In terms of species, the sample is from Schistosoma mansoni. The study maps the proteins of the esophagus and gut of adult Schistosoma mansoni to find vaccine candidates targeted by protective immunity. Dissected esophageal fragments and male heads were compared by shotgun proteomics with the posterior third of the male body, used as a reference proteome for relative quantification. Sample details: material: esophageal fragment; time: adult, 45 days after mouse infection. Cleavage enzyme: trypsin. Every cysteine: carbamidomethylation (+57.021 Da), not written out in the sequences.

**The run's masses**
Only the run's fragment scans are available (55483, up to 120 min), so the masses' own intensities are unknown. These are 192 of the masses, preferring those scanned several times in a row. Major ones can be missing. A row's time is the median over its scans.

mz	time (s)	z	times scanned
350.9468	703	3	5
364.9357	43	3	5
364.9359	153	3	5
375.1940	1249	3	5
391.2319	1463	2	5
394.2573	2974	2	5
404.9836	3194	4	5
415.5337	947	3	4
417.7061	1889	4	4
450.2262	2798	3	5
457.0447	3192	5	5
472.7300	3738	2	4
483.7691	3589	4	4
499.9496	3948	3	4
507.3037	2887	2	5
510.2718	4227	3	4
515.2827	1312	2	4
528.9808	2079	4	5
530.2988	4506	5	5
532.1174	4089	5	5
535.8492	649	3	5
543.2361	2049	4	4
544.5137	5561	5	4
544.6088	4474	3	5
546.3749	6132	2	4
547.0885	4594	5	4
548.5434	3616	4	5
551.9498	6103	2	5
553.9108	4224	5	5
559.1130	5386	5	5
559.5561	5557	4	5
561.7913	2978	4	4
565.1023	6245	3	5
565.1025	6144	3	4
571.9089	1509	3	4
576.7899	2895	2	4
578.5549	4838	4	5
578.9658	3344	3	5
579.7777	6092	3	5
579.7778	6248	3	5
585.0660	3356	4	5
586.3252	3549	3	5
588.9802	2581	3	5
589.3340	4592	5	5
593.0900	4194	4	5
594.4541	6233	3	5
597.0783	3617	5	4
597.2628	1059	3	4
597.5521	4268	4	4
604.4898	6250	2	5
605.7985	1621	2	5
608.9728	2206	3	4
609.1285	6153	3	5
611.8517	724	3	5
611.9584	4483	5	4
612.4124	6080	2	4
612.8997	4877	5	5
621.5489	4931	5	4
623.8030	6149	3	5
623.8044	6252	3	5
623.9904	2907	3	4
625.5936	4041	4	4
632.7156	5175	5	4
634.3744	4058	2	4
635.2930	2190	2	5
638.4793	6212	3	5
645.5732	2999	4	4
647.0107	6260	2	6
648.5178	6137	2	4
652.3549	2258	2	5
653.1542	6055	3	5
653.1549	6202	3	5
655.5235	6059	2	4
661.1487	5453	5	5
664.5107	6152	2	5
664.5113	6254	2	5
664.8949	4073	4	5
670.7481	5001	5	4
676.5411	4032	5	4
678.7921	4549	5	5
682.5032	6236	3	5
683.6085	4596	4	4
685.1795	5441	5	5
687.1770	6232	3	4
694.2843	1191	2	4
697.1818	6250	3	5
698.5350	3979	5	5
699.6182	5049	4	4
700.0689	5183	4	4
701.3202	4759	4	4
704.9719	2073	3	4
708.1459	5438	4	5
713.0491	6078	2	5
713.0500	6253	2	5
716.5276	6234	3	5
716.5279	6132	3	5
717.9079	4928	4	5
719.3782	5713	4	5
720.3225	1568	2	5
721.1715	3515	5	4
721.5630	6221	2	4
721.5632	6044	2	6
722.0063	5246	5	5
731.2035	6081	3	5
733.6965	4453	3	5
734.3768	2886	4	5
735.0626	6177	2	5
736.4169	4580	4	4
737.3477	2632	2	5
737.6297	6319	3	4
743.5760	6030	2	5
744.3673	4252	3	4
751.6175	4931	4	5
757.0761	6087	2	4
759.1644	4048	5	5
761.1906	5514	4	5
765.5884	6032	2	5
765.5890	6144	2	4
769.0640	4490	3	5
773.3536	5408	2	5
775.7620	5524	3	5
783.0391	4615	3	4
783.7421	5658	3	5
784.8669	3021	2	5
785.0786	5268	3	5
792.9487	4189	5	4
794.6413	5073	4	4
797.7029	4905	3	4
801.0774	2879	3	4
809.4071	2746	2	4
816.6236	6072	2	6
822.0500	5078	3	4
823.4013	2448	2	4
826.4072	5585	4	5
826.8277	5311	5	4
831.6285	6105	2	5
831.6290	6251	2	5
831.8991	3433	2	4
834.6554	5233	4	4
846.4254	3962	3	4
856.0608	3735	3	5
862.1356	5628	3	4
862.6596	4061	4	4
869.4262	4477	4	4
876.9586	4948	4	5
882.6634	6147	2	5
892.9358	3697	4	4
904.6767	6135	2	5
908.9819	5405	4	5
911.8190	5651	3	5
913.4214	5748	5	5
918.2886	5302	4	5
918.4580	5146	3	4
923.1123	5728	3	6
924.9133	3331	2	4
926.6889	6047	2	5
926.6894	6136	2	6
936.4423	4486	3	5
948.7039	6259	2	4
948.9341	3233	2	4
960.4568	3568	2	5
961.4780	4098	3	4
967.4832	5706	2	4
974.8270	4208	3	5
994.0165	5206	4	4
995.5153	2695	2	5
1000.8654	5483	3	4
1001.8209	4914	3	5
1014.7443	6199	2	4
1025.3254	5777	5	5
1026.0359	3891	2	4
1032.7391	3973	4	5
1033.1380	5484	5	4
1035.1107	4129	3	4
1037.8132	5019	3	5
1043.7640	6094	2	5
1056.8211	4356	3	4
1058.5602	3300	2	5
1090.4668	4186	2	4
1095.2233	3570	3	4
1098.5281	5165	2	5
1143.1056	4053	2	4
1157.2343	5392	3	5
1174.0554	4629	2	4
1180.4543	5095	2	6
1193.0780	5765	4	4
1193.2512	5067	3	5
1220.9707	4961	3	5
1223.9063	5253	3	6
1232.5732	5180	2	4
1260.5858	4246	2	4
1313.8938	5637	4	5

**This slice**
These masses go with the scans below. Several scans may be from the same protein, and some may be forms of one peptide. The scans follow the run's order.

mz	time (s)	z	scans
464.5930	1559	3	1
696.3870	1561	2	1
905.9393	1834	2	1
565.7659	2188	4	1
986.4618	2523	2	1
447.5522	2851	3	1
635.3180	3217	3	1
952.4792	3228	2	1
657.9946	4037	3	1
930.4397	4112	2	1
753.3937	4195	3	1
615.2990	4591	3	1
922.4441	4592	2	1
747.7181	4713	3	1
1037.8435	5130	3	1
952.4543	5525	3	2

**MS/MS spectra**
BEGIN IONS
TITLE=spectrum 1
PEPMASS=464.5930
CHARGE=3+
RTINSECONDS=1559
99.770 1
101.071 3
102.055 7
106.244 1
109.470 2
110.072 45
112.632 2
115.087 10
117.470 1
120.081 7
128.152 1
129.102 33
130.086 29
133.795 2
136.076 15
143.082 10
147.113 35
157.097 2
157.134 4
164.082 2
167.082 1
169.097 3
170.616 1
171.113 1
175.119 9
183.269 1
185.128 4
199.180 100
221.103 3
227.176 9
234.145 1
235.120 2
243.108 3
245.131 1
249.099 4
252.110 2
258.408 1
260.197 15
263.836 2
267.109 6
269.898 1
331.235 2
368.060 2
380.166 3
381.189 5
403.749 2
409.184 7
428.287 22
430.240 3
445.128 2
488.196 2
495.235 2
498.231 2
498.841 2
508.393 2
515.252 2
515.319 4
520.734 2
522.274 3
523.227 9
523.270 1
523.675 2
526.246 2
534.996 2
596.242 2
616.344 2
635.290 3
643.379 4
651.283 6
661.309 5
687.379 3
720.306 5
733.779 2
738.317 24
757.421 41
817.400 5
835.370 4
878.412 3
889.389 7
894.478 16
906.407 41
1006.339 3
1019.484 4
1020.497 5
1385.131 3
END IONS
Interpreted peaks:
m/z 147.113: y1 +K
m/z 260.197: y2 +I
m/z 331.235: y3 +A
m/z 428.287: y4 +P
m/z 515.319: y5 +S
m/z 643.379: y6 +Q
m/z 757.421: y7 +N
m/z 894.478: y8 +H
m/z 227.176: b2 +LI
m/z 129.102: y1-H2O
m/z 130.086: y1-NH3
m/z 199.180: a2
m/z 115.087: internal AA-CO
m/z 143.082: internal AA
m/z 157.134: internal IA-CO
m/z 169.097: internal PA
m/z 185.128: internal IA
m/z 243.108: internal NQ
m/z 249.099: internal EH-H2O
m/z 252.110: internal HN
m/z 267.109: internal EH
m/z 380.166: internal HNQ
m/z 409.184: internal AAEH
m/z 101.071: Q immonium
m/z 102.055: E immonium
m/z 110.072: H immonium
Peptide candidates:
1) LIAAEHNQSPAIK (secure)

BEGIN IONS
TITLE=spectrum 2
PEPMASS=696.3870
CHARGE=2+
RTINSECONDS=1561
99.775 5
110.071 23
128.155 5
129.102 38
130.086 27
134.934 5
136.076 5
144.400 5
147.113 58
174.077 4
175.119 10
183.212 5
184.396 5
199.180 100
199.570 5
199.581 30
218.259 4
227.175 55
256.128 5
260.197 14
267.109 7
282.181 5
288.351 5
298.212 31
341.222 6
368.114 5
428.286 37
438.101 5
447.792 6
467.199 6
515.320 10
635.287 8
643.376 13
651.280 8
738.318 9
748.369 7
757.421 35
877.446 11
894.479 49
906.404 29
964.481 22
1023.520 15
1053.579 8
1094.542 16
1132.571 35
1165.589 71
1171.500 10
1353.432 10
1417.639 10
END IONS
Same neutral mass as scan 1, in a different charge state and at about the same time. The peaks in common include scan 1's b2, y1, y2, y4, y5, y6, y7 and y8.
Interpreted peaks:
m/z 147.113: y1 +K
m/z 260.197: y2 +I
m/z 428.286: y4 +PA
m/z 515.320: y5 +S
m/z 643.376: y6 +Q
m/z 757.421: y7 +N
m/z 894.479: y8 +H
m/z 1023.520: y9 +E
m/z 1165.589: y11 +AA
m/z 227.175: b2 +LI
m/z 298.212: b3 +A
m/z 877.446: b8
m/z 964.481: b9 +S
m/z 1132.571: b11 +PA
m/z 129.102: y1-H2O
m/z 130.086: y1-NH3
m/z 199.180: a2
m/z 256.128: internal SPA
m/z 267.109: internal EH
m/z 282.181: internal PAI
m/z 467.199: internal HNQS
m/z 110.071: H immonium
Peptide candidates:
1) LIAAEHNQSPAIK (secure)

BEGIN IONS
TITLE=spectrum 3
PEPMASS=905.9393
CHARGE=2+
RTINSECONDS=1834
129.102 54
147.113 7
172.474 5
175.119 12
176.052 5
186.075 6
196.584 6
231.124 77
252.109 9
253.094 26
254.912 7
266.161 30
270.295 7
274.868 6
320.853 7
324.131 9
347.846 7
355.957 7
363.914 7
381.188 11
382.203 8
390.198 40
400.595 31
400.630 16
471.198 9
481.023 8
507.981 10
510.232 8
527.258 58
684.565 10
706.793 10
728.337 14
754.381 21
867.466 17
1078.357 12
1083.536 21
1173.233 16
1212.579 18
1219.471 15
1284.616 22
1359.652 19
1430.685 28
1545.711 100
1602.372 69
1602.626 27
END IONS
Interpreted peaks:
m/z 147.113: y1 +K
m/z 390.198: y3 +NE
m/z 527.258: y4 +H
m/z 754.381: y6 +NI
m/z 867.466: y7 +L
m/z 1083.536: y9 +TD
m/z 1212.579: y10 +E
m/z 1359.652: y11 +F
m/z 1430.685: y12 +A
m/z 1545.711: y13 +D
m/z 266.161: b2 +KH
m/z 381.188: b3 +D
m/z 728.337: b6 +AFE
m/z 1284.616: b11
m/z 129.102: y1-H2O
m/z 510.232: y4-NH3
m/z 252.109: internal HN
m/z 253.094: internal HD
m/z 324.131: internal HDA
m/z 471.198: internal HDAF
Peptide candidates:
1) KHDAFETDLNIHNEK (secure)

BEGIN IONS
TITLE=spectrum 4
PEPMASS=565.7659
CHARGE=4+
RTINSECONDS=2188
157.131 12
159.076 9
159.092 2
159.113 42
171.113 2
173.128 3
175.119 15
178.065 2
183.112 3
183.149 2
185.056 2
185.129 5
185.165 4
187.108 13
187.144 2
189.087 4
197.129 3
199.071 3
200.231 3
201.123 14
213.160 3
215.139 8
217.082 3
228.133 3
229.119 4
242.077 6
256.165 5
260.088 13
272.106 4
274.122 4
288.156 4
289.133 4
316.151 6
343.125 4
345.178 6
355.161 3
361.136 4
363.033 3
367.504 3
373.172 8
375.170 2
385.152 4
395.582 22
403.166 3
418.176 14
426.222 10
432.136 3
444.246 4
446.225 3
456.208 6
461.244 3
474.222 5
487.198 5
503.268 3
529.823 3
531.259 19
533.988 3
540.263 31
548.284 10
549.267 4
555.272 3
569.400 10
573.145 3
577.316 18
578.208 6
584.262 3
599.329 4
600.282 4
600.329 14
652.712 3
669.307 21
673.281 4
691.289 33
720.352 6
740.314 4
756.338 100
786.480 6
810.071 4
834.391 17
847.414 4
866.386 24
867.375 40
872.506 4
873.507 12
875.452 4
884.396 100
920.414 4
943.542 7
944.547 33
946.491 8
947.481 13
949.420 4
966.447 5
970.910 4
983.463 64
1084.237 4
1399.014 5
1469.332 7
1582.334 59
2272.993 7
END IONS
Interpreted peaks:
m/z 175.119: y1 +R
m/z 426.222: y3 +HN
m/z 540.263: y4 +N
m/z 669.307: y5 +E
m/z 756.338: y6 +S
m/z 884.396: y7 +Q
m/z 983.463: y8 +V
m/z 289.133: b2 +CK
m/z 418.176: b3 +E
m/z 531.259: b4 +L
m/z 691.289: b5 +C
m/z 866.386: y7-H2O
m/z 867.375: y7-NH3
m/z 966.447: y8-NH3
m/z 272.106: b2-NH3
m/z 673.281: b5-H2O
m/z 503.268: a4
m/z 159.076: internal TG
m/z 185.165: internal LV-CO
m/z 187.144: internal LT-CO
m/z 189.087: internal SE-CO
m/z 197.129: internal LT-H2O
m/z 199.071: internal SE-H2O
m/z 201.123: internal DL-CO
m/z 213.160: internal LV
m/z 215.139: internal LT
m/z 217.082: internal SE
m/z 228.133: internal VQ
m/z 229.119: internal DL
m/z 242.077: internal GSD-H2O
m/z 260.088: internal GSD
m/z 274.122: internal LC
m/z 316.151: internal SDL
m/z 361.136: internal TGSD
m/z 373.172: internal GSDL
m/z 375.170: internal CLT
m/z 385.152: internal ELC-H2O
m/z 403.166: internal ELC
Peptide candidates:
1) CKELCLTGSDLVQSENHNR (secure)

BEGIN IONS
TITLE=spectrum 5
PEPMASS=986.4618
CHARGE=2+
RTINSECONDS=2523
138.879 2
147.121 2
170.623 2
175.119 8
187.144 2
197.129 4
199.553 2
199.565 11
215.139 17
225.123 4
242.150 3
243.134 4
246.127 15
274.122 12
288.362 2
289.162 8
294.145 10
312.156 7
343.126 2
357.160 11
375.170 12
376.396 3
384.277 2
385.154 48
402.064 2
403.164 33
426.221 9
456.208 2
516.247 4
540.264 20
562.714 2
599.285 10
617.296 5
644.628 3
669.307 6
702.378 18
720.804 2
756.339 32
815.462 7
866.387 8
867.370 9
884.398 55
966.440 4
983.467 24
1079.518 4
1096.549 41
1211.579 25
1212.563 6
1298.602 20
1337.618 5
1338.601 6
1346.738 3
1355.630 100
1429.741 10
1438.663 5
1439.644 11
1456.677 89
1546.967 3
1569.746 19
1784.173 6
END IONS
Relative to scan 4, the neutral mass is about 288.13 Da lighter. Shared peaks include scan 4's y1, y3, y4, y5, y6, y7 and y8. Moved by the same mass: that scan's b4 to 243.134 (b2 here), b5 to 403.164 (b3 here).
Interpreted peaks:
m/z 175.119: y1 +R
m/z 289.162: y2 +N
m/z 426.221: y3 +H
m/z 540.264: y4 +N
m/z 669.307: y5 +E
m/z 756.339: y6 +S
m/z 884.398: y7 +Q
m/z 983.467: y8 +V
m/z 1096.549: y9 +L
m/z 1211.579: y10 +D
m/z 1298.602: y11 +S
m/z 1355.630: y12 +G
m/z 1456.677: y13 +T
m/z 243.134: b2 +EL
m/z 403.164: b3 +C
m/z 516.247: b4 +L
m/z 617.296: b5 +T
m/z 866.387: y7-H2O
m/z 867.370: y7-NH3
m/z 966.440: y8-NH3
m/z 1079.518: y9-NH3
m/z 1337.618: y12-H2O
m/z 1338.601: y12-NH3
m/z 1438.663: y13-H2O
m/z 1439.644: y13-NH3
m/z 225.123: b2-H2O
m/z 385.154: b3-H2O
m/z 599.285: b5-H2O
m/z 215.139: a2
m/z 375.170: a3
m/z 246.127: internal LC-CO
m/z 274.122: internal LC
Peptide candidates:
1) ELCLTGSDLVQSENHNR (secure)

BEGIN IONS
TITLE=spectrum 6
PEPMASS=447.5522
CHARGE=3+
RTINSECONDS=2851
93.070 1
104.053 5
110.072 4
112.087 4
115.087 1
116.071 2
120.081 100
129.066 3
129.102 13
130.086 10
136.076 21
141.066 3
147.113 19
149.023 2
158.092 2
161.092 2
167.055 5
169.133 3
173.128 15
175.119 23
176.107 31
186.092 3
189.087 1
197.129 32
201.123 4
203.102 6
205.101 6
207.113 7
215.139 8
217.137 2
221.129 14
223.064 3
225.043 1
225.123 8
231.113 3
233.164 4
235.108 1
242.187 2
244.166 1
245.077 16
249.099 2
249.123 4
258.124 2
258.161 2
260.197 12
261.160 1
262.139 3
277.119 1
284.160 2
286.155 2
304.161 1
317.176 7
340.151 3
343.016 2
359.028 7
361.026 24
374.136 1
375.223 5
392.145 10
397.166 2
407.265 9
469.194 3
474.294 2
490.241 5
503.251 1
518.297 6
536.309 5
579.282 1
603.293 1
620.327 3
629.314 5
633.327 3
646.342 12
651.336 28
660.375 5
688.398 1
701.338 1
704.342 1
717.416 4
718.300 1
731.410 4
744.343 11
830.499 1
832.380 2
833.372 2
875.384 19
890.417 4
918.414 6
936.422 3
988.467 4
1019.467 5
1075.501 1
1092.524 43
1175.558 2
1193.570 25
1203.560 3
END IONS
Interpreted peaks:
m/z 175.119: y1 +R
m/z 304.161: y2 +E
m/z 490.241: y3 +W
m/z 646.342: y4 +R
m/z 503.251: y7++ +LMD
m/z 1092.524: y8 +S
m/z 1193.570: y9 +T
m/z 249.123: b2 +FT
m/z 158.092: y1-NH3
m/z 286.155: y2-H2O
m/z 629.314: y4-NH3
m/z 744.343: y5-NH3
m/z 875.384: y6-NH3
m/z 988.467: y7-NH3
m/z 1075.501: y8-NH3
m/z 1175.558: y9-H2O
m/z 231.113: b2-H2O
m/z 1019.467: b8-H2O
m/z 221.129: a2
m/z 161.092: internal TS-CO
m/z 173.128: internal SL-CO
m/z 189.087: internal TS
m/z 201.123: internal SL
m/z 104.053: M immonium
m/z 112.087: R-NH3 immonium
m/z 120.081: F immonium
Peptide candidates:
1) FTSLMDRWER (secure)

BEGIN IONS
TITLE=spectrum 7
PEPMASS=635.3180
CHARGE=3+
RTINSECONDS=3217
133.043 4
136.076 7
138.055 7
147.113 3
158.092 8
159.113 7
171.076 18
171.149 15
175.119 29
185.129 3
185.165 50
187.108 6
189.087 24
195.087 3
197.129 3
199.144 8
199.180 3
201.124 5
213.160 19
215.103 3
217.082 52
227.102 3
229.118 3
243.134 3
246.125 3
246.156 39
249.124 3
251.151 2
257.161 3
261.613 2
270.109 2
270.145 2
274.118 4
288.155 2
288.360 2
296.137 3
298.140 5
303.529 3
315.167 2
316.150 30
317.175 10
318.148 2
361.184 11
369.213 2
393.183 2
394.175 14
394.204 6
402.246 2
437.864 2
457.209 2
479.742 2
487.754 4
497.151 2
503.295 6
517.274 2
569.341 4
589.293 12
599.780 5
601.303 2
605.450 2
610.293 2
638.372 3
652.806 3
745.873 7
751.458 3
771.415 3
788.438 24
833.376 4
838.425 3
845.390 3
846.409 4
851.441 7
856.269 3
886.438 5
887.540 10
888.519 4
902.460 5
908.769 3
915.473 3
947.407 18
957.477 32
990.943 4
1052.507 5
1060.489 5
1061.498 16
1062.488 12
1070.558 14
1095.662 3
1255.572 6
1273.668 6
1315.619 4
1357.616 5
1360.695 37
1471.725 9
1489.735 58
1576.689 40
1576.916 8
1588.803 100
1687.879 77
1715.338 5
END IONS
Interpreted peaks:
m/z 175.119: y1 +R
m/z 402.246: y3 +QV
m/z 503.295: y4 +T
m/z 788.438: y6 +RE
m/z 487.754: y8++ +AD
m/z 1273.668: y10 +WI
m/z 1360.695: y11 +S
m/z 1489.735: y12 +E
m/z 1588.803: y13 +V
m/z 1687.879: y14 +V
m/z 217.082: b2 +TD
m/z 316.150: b3 +V
m/z 158.092: y1-NH3
m/z 257.161: y2-NH3
m/z 771.415: y6-NH3
m/z 886.438: y7-NH3
m/z 957.477: y8-NH3
m/z 1070.558: y9-NH3
m/z 1471.725: y12-H2O
m/z 298.140: b3-H2O
m/z 189.087: a2
m/z 288.155: a3
m/z 171.149: internal VV-CO
m/z 185.129: internal IA
m/z 187.108: internal DV-CO
m/z 199.144: internal VV
m/z 201.124: internal VE-CO
m/z 215.103: internal DV
m/z 229.118: internal VE
m/z 246.125: internal SW-CO
m/z 274.118: internal SW
Peptide candidates:
1) TDVVESWIADRETQVR (probable)

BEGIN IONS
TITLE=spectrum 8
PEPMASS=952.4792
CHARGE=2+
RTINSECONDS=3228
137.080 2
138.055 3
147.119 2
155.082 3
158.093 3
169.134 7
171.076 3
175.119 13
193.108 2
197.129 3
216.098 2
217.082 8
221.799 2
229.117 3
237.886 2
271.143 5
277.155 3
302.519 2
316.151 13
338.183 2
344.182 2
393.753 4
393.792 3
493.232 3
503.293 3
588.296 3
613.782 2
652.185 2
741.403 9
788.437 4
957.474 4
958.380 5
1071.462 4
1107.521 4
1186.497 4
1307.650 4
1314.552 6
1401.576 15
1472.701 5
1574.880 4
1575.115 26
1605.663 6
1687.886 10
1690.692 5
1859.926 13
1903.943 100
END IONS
Same neutral mass as scan 7, in a different charge state and at about the same time. The peaks in common include that scan's b2, b3, y1, y4, y6 and y14.
Interpreted peaks:
m/z 175.119: y1 +R
m/z 503.293: y4 +TQV
m/z 788.437: y6 +RE
m/z 1687.886: y14
m/z 217.082: b2 +TD
m/z 316.151: b3 +V
m/z 158.093: y1-NH3
m/z 957.474: y8-NH3
m/z 1472.701: y12-NH3
m/z 1903.943: parent
Peptide candidates:
1) TDVVESWIADRETQVR (probable)

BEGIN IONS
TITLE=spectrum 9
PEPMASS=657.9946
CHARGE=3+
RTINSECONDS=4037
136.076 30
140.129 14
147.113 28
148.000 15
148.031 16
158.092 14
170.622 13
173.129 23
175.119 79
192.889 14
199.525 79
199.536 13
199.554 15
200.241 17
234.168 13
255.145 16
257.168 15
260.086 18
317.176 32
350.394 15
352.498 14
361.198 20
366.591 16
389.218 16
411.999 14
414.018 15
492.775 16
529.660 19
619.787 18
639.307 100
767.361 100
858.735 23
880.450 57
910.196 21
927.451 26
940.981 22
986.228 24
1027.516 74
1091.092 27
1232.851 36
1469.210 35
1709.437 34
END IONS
Interpreted peaks:
m/z 175.119: y1 +R
m/z 361.198: y2 +W
m/z 639.307: y4 +FM
m/z 767.361: y5 +Q
m/z 880.450: y6 +L
m/z 1027.516: y7 +F
m/z 158.092: y1-NH3
m/z 927.451: b9-H2O
m/z 389.218: internal FLQ
Peptide candidates:
1) KTNLTDNSAFLQFMWR (probable)

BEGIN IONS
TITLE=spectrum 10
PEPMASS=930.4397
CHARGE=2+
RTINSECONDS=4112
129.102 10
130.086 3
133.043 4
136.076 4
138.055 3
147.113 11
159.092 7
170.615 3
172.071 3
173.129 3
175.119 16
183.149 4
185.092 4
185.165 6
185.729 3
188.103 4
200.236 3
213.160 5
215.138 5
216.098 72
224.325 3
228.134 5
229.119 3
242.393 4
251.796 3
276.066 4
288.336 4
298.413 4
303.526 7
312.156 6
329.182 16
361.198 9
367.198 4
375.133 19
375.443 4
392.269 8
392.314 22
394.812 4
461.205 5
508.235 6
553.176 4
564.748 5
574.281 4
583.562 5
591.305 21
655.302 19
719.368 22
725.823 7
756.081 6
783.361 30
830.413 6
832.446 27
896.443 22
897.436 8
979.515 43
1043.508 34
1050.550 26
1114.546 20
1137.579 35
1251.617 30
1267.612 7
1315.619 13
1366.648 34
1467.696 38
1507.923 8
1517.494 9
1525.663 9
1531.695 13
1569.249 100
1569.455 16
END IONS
Interpreted peaks:
m/z 175.119: y1 +R
m/z 361.198: y2 +W
m/z 508.235: y3 +M(ox)
m/z 655.302: y4 +F
m/z 783.361: y5 +Q
m/z 896.443: y6 +L
m/z 1043.508: y7 +F
m/z 1114.546: y8 +A
m/z 1315.619: y10 +NS
m/z 1531.695: y12 +TD
m/z 216.098: b2 +TN
m/z 329.182: b3 +L
m/z 591.305: y4-CH4SO
m/z 719.368: y5-CH4SO
m/z 832.446: y6-CH4SO
m/z 979.515: y7-CH4SO
m/z 1050.550: y8-CH4SO
m/z 1137.579: y9-CH4SO
m/z 1366.648: y11-CH4SO
m/z 1467.696: y12-CH4SO
m/z 312.156: b3-NH3
m/z 188.103: a2
m/z 159.092: W immonium
Peptide candidates:
1) TNLTDNSAFLQFM(ox)WR (secure)

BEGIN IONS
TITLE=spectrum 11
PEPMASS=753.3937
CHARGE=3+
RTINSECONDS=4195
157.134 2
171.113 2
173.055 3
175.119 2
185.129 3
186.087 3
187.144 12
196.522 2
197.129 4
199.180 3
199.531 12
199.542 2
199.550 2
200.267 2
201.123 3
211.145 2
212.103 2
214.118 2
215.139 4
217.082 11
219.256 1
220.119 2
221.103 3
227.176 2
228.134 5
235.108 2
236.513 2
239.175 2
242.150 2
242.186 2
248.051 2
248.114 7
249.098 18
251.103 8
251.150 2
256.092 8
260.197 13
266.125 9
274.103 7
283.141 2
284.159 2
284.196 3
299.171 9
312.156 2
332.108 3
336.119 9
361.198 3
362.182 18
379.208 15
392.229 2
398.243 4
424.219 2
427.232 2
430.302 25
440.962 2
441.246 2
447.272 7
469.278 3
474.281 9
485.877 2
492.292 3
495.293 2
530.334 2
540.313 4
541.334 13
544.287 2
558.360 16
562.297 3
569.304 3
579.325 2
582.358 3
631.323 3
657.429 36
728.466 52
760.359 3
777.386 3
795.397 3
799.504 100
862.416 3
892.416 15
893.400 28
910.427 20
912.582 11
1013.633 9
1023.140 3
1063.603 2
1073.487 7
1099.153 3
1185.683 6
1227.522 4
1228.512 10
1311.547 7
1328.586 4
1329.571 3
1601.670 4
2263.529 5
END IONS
Interpreted peaks:
m/z 260.197: y2 +LK
m/z 187.144: y3++ +L
m/z 430.302: y4 +G
m/z 558.360: y5 +Q
m/z 657.429: y6 +V
m/z 728.466: y7 +A
m/z 799.504: y8 +A
m/z 912.582: y9 +L
m/z 1013.633: y10 +T
m/z 1185.683: y12 +GD
m/z 266.125: b2 +QH
m/z 379.208: b3 +L
m/z 492.292: b4 +L
m/z 579.325: b5 +S
m/z 795.397: b7 +SE
m/z 910.427: b8 +D
m/z 1073.487: b9 +Y
m/z 242.186: y2-H2O
m/z 541.334: y5-NH3
m/z 248.114: b2-H2O
m/z 249.098: b2-NH3
m/z 361.198: b3-H2O
m/z 362.182: b3-NH3
m/z 474.281: b4-H2O
m/z 562.297: b5-NH3
m/z 777.386: b7-H2O
m/z 892.416: b8-H2O
m/z 893.400: b8-NH3
m/z 1227.522: b11-H2O
m/z 1228.512: b11-NH3
m/z 1328.586: b12-H2O
m/z 157.134: internal LA-CO
m/z 171.113: internal AV
m/z 173.055: internal GD
m/z 185.129: internal LA
m/z 186.087: internal QG
m/z 197.129: internal TL-H2O
m/z 199.180: internal LL-CO
m/z 201.123: internal LS
m/z 215.139: internal TL
m/z 217.082: internal SE
m/z 227.176: internal LL
m/z 228.134: internal VQ
m/z 242.150: internal AAV
m/z 251.150: internal HL
m/z 256.092: internal GDT-H2O
m/z 274.103: internal GDT
m/z 284.196: internal GLL
m/z 299.171: internal AVQ
m/z 332.108: internal SED
m/z 336.119: internal DYG
m/z 398.243: internal VQGL
Peptide candidates:
1) QHLLSSEDYGDTLAAVQGLLK (secure)

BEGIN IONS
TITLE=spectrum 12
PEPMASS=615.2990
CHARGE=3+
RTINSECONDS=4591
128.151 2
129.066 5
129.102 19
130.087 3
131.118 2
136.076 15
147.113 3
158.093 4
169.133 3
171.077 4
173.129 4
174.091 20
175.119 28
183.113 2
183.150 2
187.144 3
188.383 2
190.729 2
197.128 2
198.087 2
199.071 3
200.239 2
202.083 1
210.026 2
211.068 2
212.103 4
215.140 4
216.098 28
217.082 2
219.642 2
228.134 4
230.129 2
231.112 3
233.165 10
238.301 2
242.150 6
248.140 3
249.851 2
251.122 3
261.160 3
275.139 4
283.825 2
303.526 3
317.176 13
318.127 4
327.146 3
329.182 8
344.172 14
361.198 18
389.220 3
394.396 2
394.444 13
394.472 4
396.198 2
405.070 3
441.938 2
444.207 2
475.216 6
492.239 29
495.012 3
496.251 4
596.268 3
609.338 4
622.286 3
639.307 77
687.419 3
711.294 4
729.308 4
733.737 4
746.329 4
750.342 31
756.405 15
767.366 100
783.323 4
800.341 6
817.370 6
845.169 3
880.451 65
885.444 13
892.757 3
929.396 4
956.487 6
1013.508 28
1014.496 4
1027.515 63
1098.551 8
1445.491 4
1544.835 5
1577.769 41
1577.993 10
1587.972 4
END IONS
Compared with scan 10, this peptide measures about 15.99 Da lighter. Recurring here: scan 10's b2, b3, y1 and y2. Moved by the same mass: scan 10's y3 to 492.239, y4 to 639.307, y5 to 767.366, y6 to 880.451, y7 to 1027.515.
Interpreted peaks:
m/z 175.119: y1 +R
m/z 361.198: y2 +W
m/z 492.239: y3 +M
m/z 639.307: y4 +F
m/z 767.366: y5 +Q
m/z 880.451: y6 +L
m/z 1027.515: y7 +F
m/z 1098.551: y8 +A
m/z 216.098: b2 +TN
m/z 329.182: b3 +L
m/z 746.329: b7
m/z 817.370: b8 +A
m/z 158.093: y1-NH3
m/z 344.172: y2-NH3
m/z 475.216: y3-NH3
m/z 622.286: y4-NH3
m/z 750.342: y5-NH3
m/z 198.087: b2-H2O
m/z 199.071: b2-NH3
m/z 729.308: b7-NH3
m/z 800.341: b8-NH3
m/z 187.144: internal LT-CO
m/z 197.128: internal LT-H2O
m/z 202.083: internal NS
m/z 215.140: internal LT
m/z 217.082: internal TD
m/z 228.134: internal NL
m/z 233.165: internal FL-CO
m/z 242.150: internal LQ
m/z 261.160: internal FL
m/z 318.127: internal MW
m/z 389.220: internal FLQ
m/z 444.207: internal NLTD
Peptide candidates:
1) TNLTDNSAFLQFMWR (secure)

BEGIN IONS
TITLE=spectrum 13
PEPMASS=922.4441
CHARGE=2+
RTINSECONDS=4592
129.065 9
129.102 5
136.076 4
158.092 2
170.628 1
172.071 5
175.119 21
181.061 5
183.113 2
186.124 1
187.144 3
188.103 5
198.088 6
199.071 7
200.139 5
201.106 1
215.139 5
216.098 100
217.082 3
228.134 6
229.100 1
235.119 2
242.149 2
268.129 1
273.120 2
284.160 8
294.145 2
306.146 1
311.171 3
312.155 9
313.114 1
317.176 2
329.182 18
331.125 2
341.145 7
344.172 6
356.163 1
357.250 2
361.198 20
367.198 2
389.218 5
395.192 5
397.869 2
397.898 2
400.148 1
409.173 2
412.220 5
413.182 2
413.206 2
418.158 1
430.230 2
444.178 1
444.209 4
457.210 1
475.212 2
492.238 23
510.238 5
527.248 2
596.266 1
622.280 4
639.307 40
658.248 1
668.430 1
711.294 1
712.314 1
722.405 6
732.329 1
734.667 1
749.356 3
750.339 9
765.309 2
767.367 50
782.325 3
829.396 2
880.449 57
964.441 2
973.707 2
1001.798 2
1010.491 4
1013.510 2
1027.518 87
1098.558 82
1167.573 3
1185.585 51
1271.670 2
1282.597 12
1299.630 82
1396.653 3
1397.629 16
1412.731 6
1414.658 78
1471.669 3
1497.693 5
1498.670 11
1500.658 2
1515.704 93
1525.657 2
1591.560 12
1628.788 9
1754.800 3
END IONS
Same neutral mass as scan 12, at another charge and at about the same time. The peaks in common include that scan's y1, y2, y3, y4, y5, y6, y7 and y8.
Interpreted peaks:
m/z 175.119: y1 +R
m/z 361.198: y2 +W
m/z 492.238: y3 +M
m/z 639.307: y4 +F
m/z 767.367: y5 +Q
m/z 880.449: y6 +L
m/z 1027.518: y7 +F
m/z 1098.558: y8 +A
m/z 1185.585: y9 +S
m/z 1299.630: y10 +N
m/z 1414.658: y11 +D
m/z 1515.704: y12 +T
m/z 1628.788: y13 +L
m/z 216.098: b2 +TN
m/z 329.182: b3 +L
m/z 430.230: b4 +T
m/z 964.441: b9
m/z 158.092: y1-NH3
m/z 344.172: y2-NH3
m/z 475.212: y3-NH3
m/z 622.280: y4-NH3
m/z 750.339: y5-NH3
m/z 1010.491: y7-NH3
m/z 1167.573: y9-H2O
m/z 1282.597: y10-NH3
m/z 1396.653: y11-H2O
m/z 1397.629: y11-NH3
m/z 1497.693: y12-H2O
m/z 1498.670: y12-NH3
m/z 749.356: y12-H2O++
m/z 198.088: b2-H2O
m/z 199.071: b2-NH3
m/z 311.171: b3-H2O
m/z 312.155: b3-NH3
m/z 412.220: b4-H2O
m/z 413.206: b4-NH3
m/z 527.248: b5-H2O
m/z 188.103: a2
m/z 187.144: internal LT-CO
m/z 200.139: internal NL-CO
m/z 215.139: internal LT
m/z 217.082: internal TD
m/z 228.134: internal NL
m/z 242.149: internal LQ
m/z 273.120: internal NSA
m/z 306.146: internal SAF
m/z 313.114: internal TDN-H2O
m/z 331.125: internal TDN
m/z 389.218: internal FLQ
m/z 418.158: internal TDNS
m/z 444.209: internal NLTD
Peptide candidates:
1) TNLTDNSAFLQFMWR (secure)

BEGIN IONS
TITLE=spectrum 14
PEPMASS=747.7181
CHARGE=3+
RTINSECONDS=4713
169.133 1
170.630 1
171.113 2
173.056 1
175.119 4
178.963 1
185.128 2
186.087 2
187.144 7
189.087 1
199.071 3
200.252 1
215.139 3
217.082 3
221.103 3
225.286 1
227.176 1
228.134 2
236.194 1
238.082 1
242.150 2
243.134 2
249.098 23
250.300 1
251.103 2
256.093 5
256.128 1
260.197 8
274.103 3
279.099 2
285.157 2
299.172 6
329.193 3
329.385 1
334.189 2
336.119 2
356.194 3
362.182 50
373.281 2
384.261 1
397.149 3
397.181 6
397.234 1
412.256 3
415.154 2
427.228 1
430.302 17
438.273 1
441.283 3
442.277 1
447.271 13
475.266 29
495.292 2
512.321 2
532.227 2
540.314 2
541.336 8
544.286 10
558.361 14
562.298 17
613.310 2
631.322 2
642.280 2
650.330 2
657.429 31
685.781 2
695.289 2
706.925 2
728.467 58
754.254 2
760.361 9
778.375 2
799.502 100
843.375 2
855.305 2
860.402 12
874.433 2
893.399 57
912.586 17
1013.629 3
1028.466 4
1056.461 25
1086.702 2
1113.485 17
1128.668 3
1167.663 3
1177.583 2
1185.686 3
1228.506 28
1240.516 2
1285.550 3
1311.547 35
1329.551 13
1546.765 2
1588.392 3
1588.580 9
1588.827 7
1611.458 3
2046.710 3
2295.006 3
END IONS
Against scan 11, this peptide measures about 17.03 Da lighter. Shared peaks include scan 11's y4, y5, y6, y7, y8, y9, y10 and y12. Shifted by that mass: scan 11's b2 to 249.098, b3 to 362.182, b4 to 475.266, b5 to 562.298, b7 to 778.375.
Interpreted peaks:
m/z 260.197: y2 +LK
m/z 373.281: y3 +L
m/z 187.144: y3++
m/z 430.302: y4 +G
m/z 558.361: y5 +Q
m/z 657.429: y6 +V
m/z 728.467: y7 +A
m/z 799.502: y8 +A
m/z 912.586: y9 +L
m/z 1013.629: y10 +T
m/z 1128.668: y11 +D
m/z 1185.686: y12 +G
m/z 249.098: b2 +(pyro)-QH
m/z 362.182: b3 +L
m/z 475.266: b4 +L
m/z 562.298: b5 +S
m/z 778.375: b7 +SE
m/z 893.399: b8 +D
m/z 1056.461: b9 +Y
m/z 1113.485: b10 +G
m/z 1228.506: b11 +D
m/z 1329.551: b12 +T
m/z 541.336: y5-NH3
m/z 1167.663: y12-H2O
m/z 544.286: b5-H2O
m/z 631.322: b6-H2O
m/z 760.361: b7-H2O
m/z 1311.547: b12-H2O
m/z 221.103: a2
m/z 334.189: a3
m/z 447.271: a4
m/z 1028.466: a9
m/z 171.113: internal AV
m/z 173.056: internal GD
m/z 185.128: internal LA
m/z 186.087: internal QG
m/z 189.087: internal SE-CO
m/z 199.071: internal SE-H2O
m/z 215.139: internal TL
m/z 217.082: internal SE
m/z 227.176: internal LL
m/z 228.134: internal VQ
m/z 242.150: internal AAV
m/z 251.103: internal DY-CO
m/z 256.093: internal GDT-H2O
m/z 274.103: internal GDT
m/z 279.099: internal DY
m/z 285.157: internal VQG
m/z 299.172: internal AVQ
m/z 336.119: internal DYG
m/z 356.194: internal AVQG
m/z 412.256: internal QGLL
Peptide candidates:
1) (pyro)-QHLLSSEDYGDTLAAVQGLLK (secure)
Probable co-eluting peptide: SSSSLVKKLAVATTQFYGFIGNSCLPGR (4+, m/z 747.89): y1 175.119, y3 329.193, y4 442.277, y8 860.402, y11 1177.583

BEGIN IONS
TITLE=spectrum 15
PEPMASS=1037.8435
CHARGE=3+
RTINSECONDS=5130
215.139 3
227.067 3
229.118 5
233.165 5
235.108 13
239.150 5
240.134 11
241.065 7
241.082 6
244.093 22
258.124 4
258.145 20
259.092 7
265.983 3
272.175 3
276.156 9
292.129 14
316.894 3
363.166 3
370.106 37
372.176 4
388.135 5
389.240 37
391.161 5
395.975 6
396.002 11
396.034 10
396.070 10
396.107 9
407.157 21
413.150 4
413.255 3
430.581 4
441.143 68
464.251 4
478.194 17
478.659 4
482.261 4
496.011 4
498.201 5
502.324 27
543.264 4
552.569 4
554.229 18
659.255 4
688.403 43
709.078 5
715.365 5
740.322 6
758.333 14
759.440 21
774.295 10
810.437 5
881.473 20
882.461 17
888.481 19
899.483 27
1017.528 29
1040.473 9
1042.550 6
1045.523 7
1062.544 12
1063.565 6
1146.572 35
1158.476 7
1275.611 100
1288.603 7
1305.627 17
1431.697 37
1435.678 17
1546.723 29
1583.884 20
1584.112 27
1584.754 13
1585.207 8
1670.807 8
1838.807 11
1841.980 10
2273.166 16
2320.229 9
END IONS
Interpreted peaks:
m/z 276.156: y2 +EK
m/z 389.240: y3 +L
m/z 502.324: y4 +I
m/z 688.403: y5 +W
m/z 759.440: y6 +A
m/z 888.481: y7 +E
m/z 1017.528: y8 +E
m/z 1146.572: y9 +E
m/z 1275.611: y10 +E
m/z 1431.697: y12 +GV
m/z 1546.723: y13 +D
m/z 715.365: b6
m/z 899.483: b8 +LA
m/z 1062.544: b9 +Y
m/z 1305.627: b11 +QD
m/z 258.145: y2-H2O
m/z 239.150: b2-H2O
m/z 240.134: b2-NH3
m/z 482.261: b4-NH3
m/z 810.437: b7-H2O
m/z 881.473: b8-H2O
m/z 882.461: b8-NH3
m/z 1045.523: b9-NH3
m/z 1288.603: b11-NH3
m/z 1435.678: b12-NH3
m/z 229.118: internal ID
m/z 235.108: internal AY
m/z 241.082: internal EE-H2O
m/z 244.093: internal QD
m/z 258.124: internal AW
m/z 259.092: internal EE
m/z 292.129: internal YQ
m/z 363.166: internal AYQ
m/z 372.176: internal LEE
m/z 388.135: internal EEE
m/z 391.161: internal QDF
m/z 407.157: internal YQD
m/z 413.255: internal WIL
m/z 478.194: internal AYQD
m/z 554.229: internal YQDF
Peptide candidates:
1) QKLEESLAYQDFIDGVEEEEAWILEK (secure)

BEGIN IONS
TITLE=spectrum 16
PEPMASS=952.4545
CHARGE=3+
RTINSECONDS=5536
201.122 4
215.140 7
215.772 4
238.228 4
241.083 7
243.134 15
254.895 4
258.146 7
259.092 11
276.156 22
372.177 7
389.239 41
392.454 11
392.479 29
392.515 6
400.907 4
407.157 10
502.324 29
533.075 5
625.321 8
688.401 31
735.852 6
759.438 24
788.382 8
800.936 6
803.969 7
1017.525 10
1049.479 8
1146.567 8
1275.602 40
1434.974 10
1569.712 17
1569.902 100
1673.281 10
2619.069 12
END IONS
Compared with scan 15, this peptide measures about 256.17 Da lighter. Recurring here: that scan's y2, y3, y4, y5, y6, y8, y9 and y10. Shifted by that mass: scan 15's b11 to 1049.479 (b9 here).
Interpreted peaks:
m/z 276.156: y2 +EK
m/z 389.239: y3 +L
m/z 502.324: y4 +I
m/z 688.401: y5 +W
m/z 759.438: y6 +A
m/z 1017.525: y8 +EE
m/z 1146.567: y9 +E
m/z 1275.602: y10 +E
m/z 243.134: b2 +LE
m/z 372.177: b3 +E
m/z 1049.479: b9
m/z 258.146: y2-H2O
m/z 625.321: b6-H2O
m/z 788.382: b7-H2O
m/z 215.140: a2
m/z 201.122: internal SL
m/z 241.083: internal EE-H2O
m/z 259.092: internal EE
m/z 407.157: internal YQD
Peptide candidates:
1) LEESLAYQDFIDGVEEEEAWILEK (probable)

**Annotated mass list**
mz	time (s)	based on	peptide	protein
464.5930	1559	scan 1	LIAAEHNQSPAIK	Spectrin alpha chain (A0A5K4F8H0)
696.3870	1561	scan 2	LIAAEHNQSPAIK	Spectrin alpha chain (A0A5K4F8H0)
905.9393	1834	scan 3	KHDAFETDLNIHNEK	Spectrin alpha chain (A0A5K4F8H0)
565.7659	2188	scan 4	CKELCLTGSDLVQSENHNR	Spectrin alpha chain (A0A5K4F8H0)
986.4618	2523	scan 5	ELCLTGSDLVQSENHNR	Spectrin alpha chain (A0A5K4F8H0)
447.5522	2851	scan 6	FTSLMDRWER	Spectrin alpha chain (A0A5K4F8H0)
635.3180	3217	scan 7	TDVVESWIADRETQVR	Spectrin alpha chain (A0A5K4F8H0)
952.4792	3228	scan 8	TDVVESWIADRETQVR	Spectrin alpha chain (A0A5K4F8H0)
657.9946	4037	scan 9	KTNLTDNSAFLQFMWR	Spectrin alpha chain (A0A5K4F8H0)
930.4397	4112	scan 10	TNLTDNSAFLQFM(ox)WR	Spectrin alpha chain (A0A5K4F8H0)
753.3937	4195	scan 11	QHLLSSEDYGDTLAAVQGLLK	Spectrin alpha chain (A0A5K4F8H0)
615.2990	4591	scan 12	TNLTDNSAFLQFMWR	Spectrin alpha chain (A0A5K4F8H0)
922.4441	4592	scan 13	TNLTDNSAFLQFMWR	Spectrin alpha chain (A0A5K4F8H0)
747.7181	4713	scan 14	(pyro)-QHLLSSEDYGDTLAAVQGLLK	Spectrin alpha chain (A0A5K4F8H0)
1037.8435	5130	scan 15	QKLEESLAYQDFIDGVEEEEAWILEK	Spectrin alpha chain (A0A5K4F8H0)
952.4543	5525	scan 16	LEESLAYQDFIDGVEEEEAWILEK	Spectrin alpha chain (A0A5K4F8H0)

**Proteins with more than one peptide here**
- Scans 1, 2, 3, 4, 5, 6, 7, 8, 9, 10, 11, 12, 13, 14, 15 and 16: 11 peptides of Spectrin alpha chain (A0A5K4F8H0). These scans cover residues 1811-1891, 1916-1947, 1990-2002 and 2005-2014 of its 2413 residues.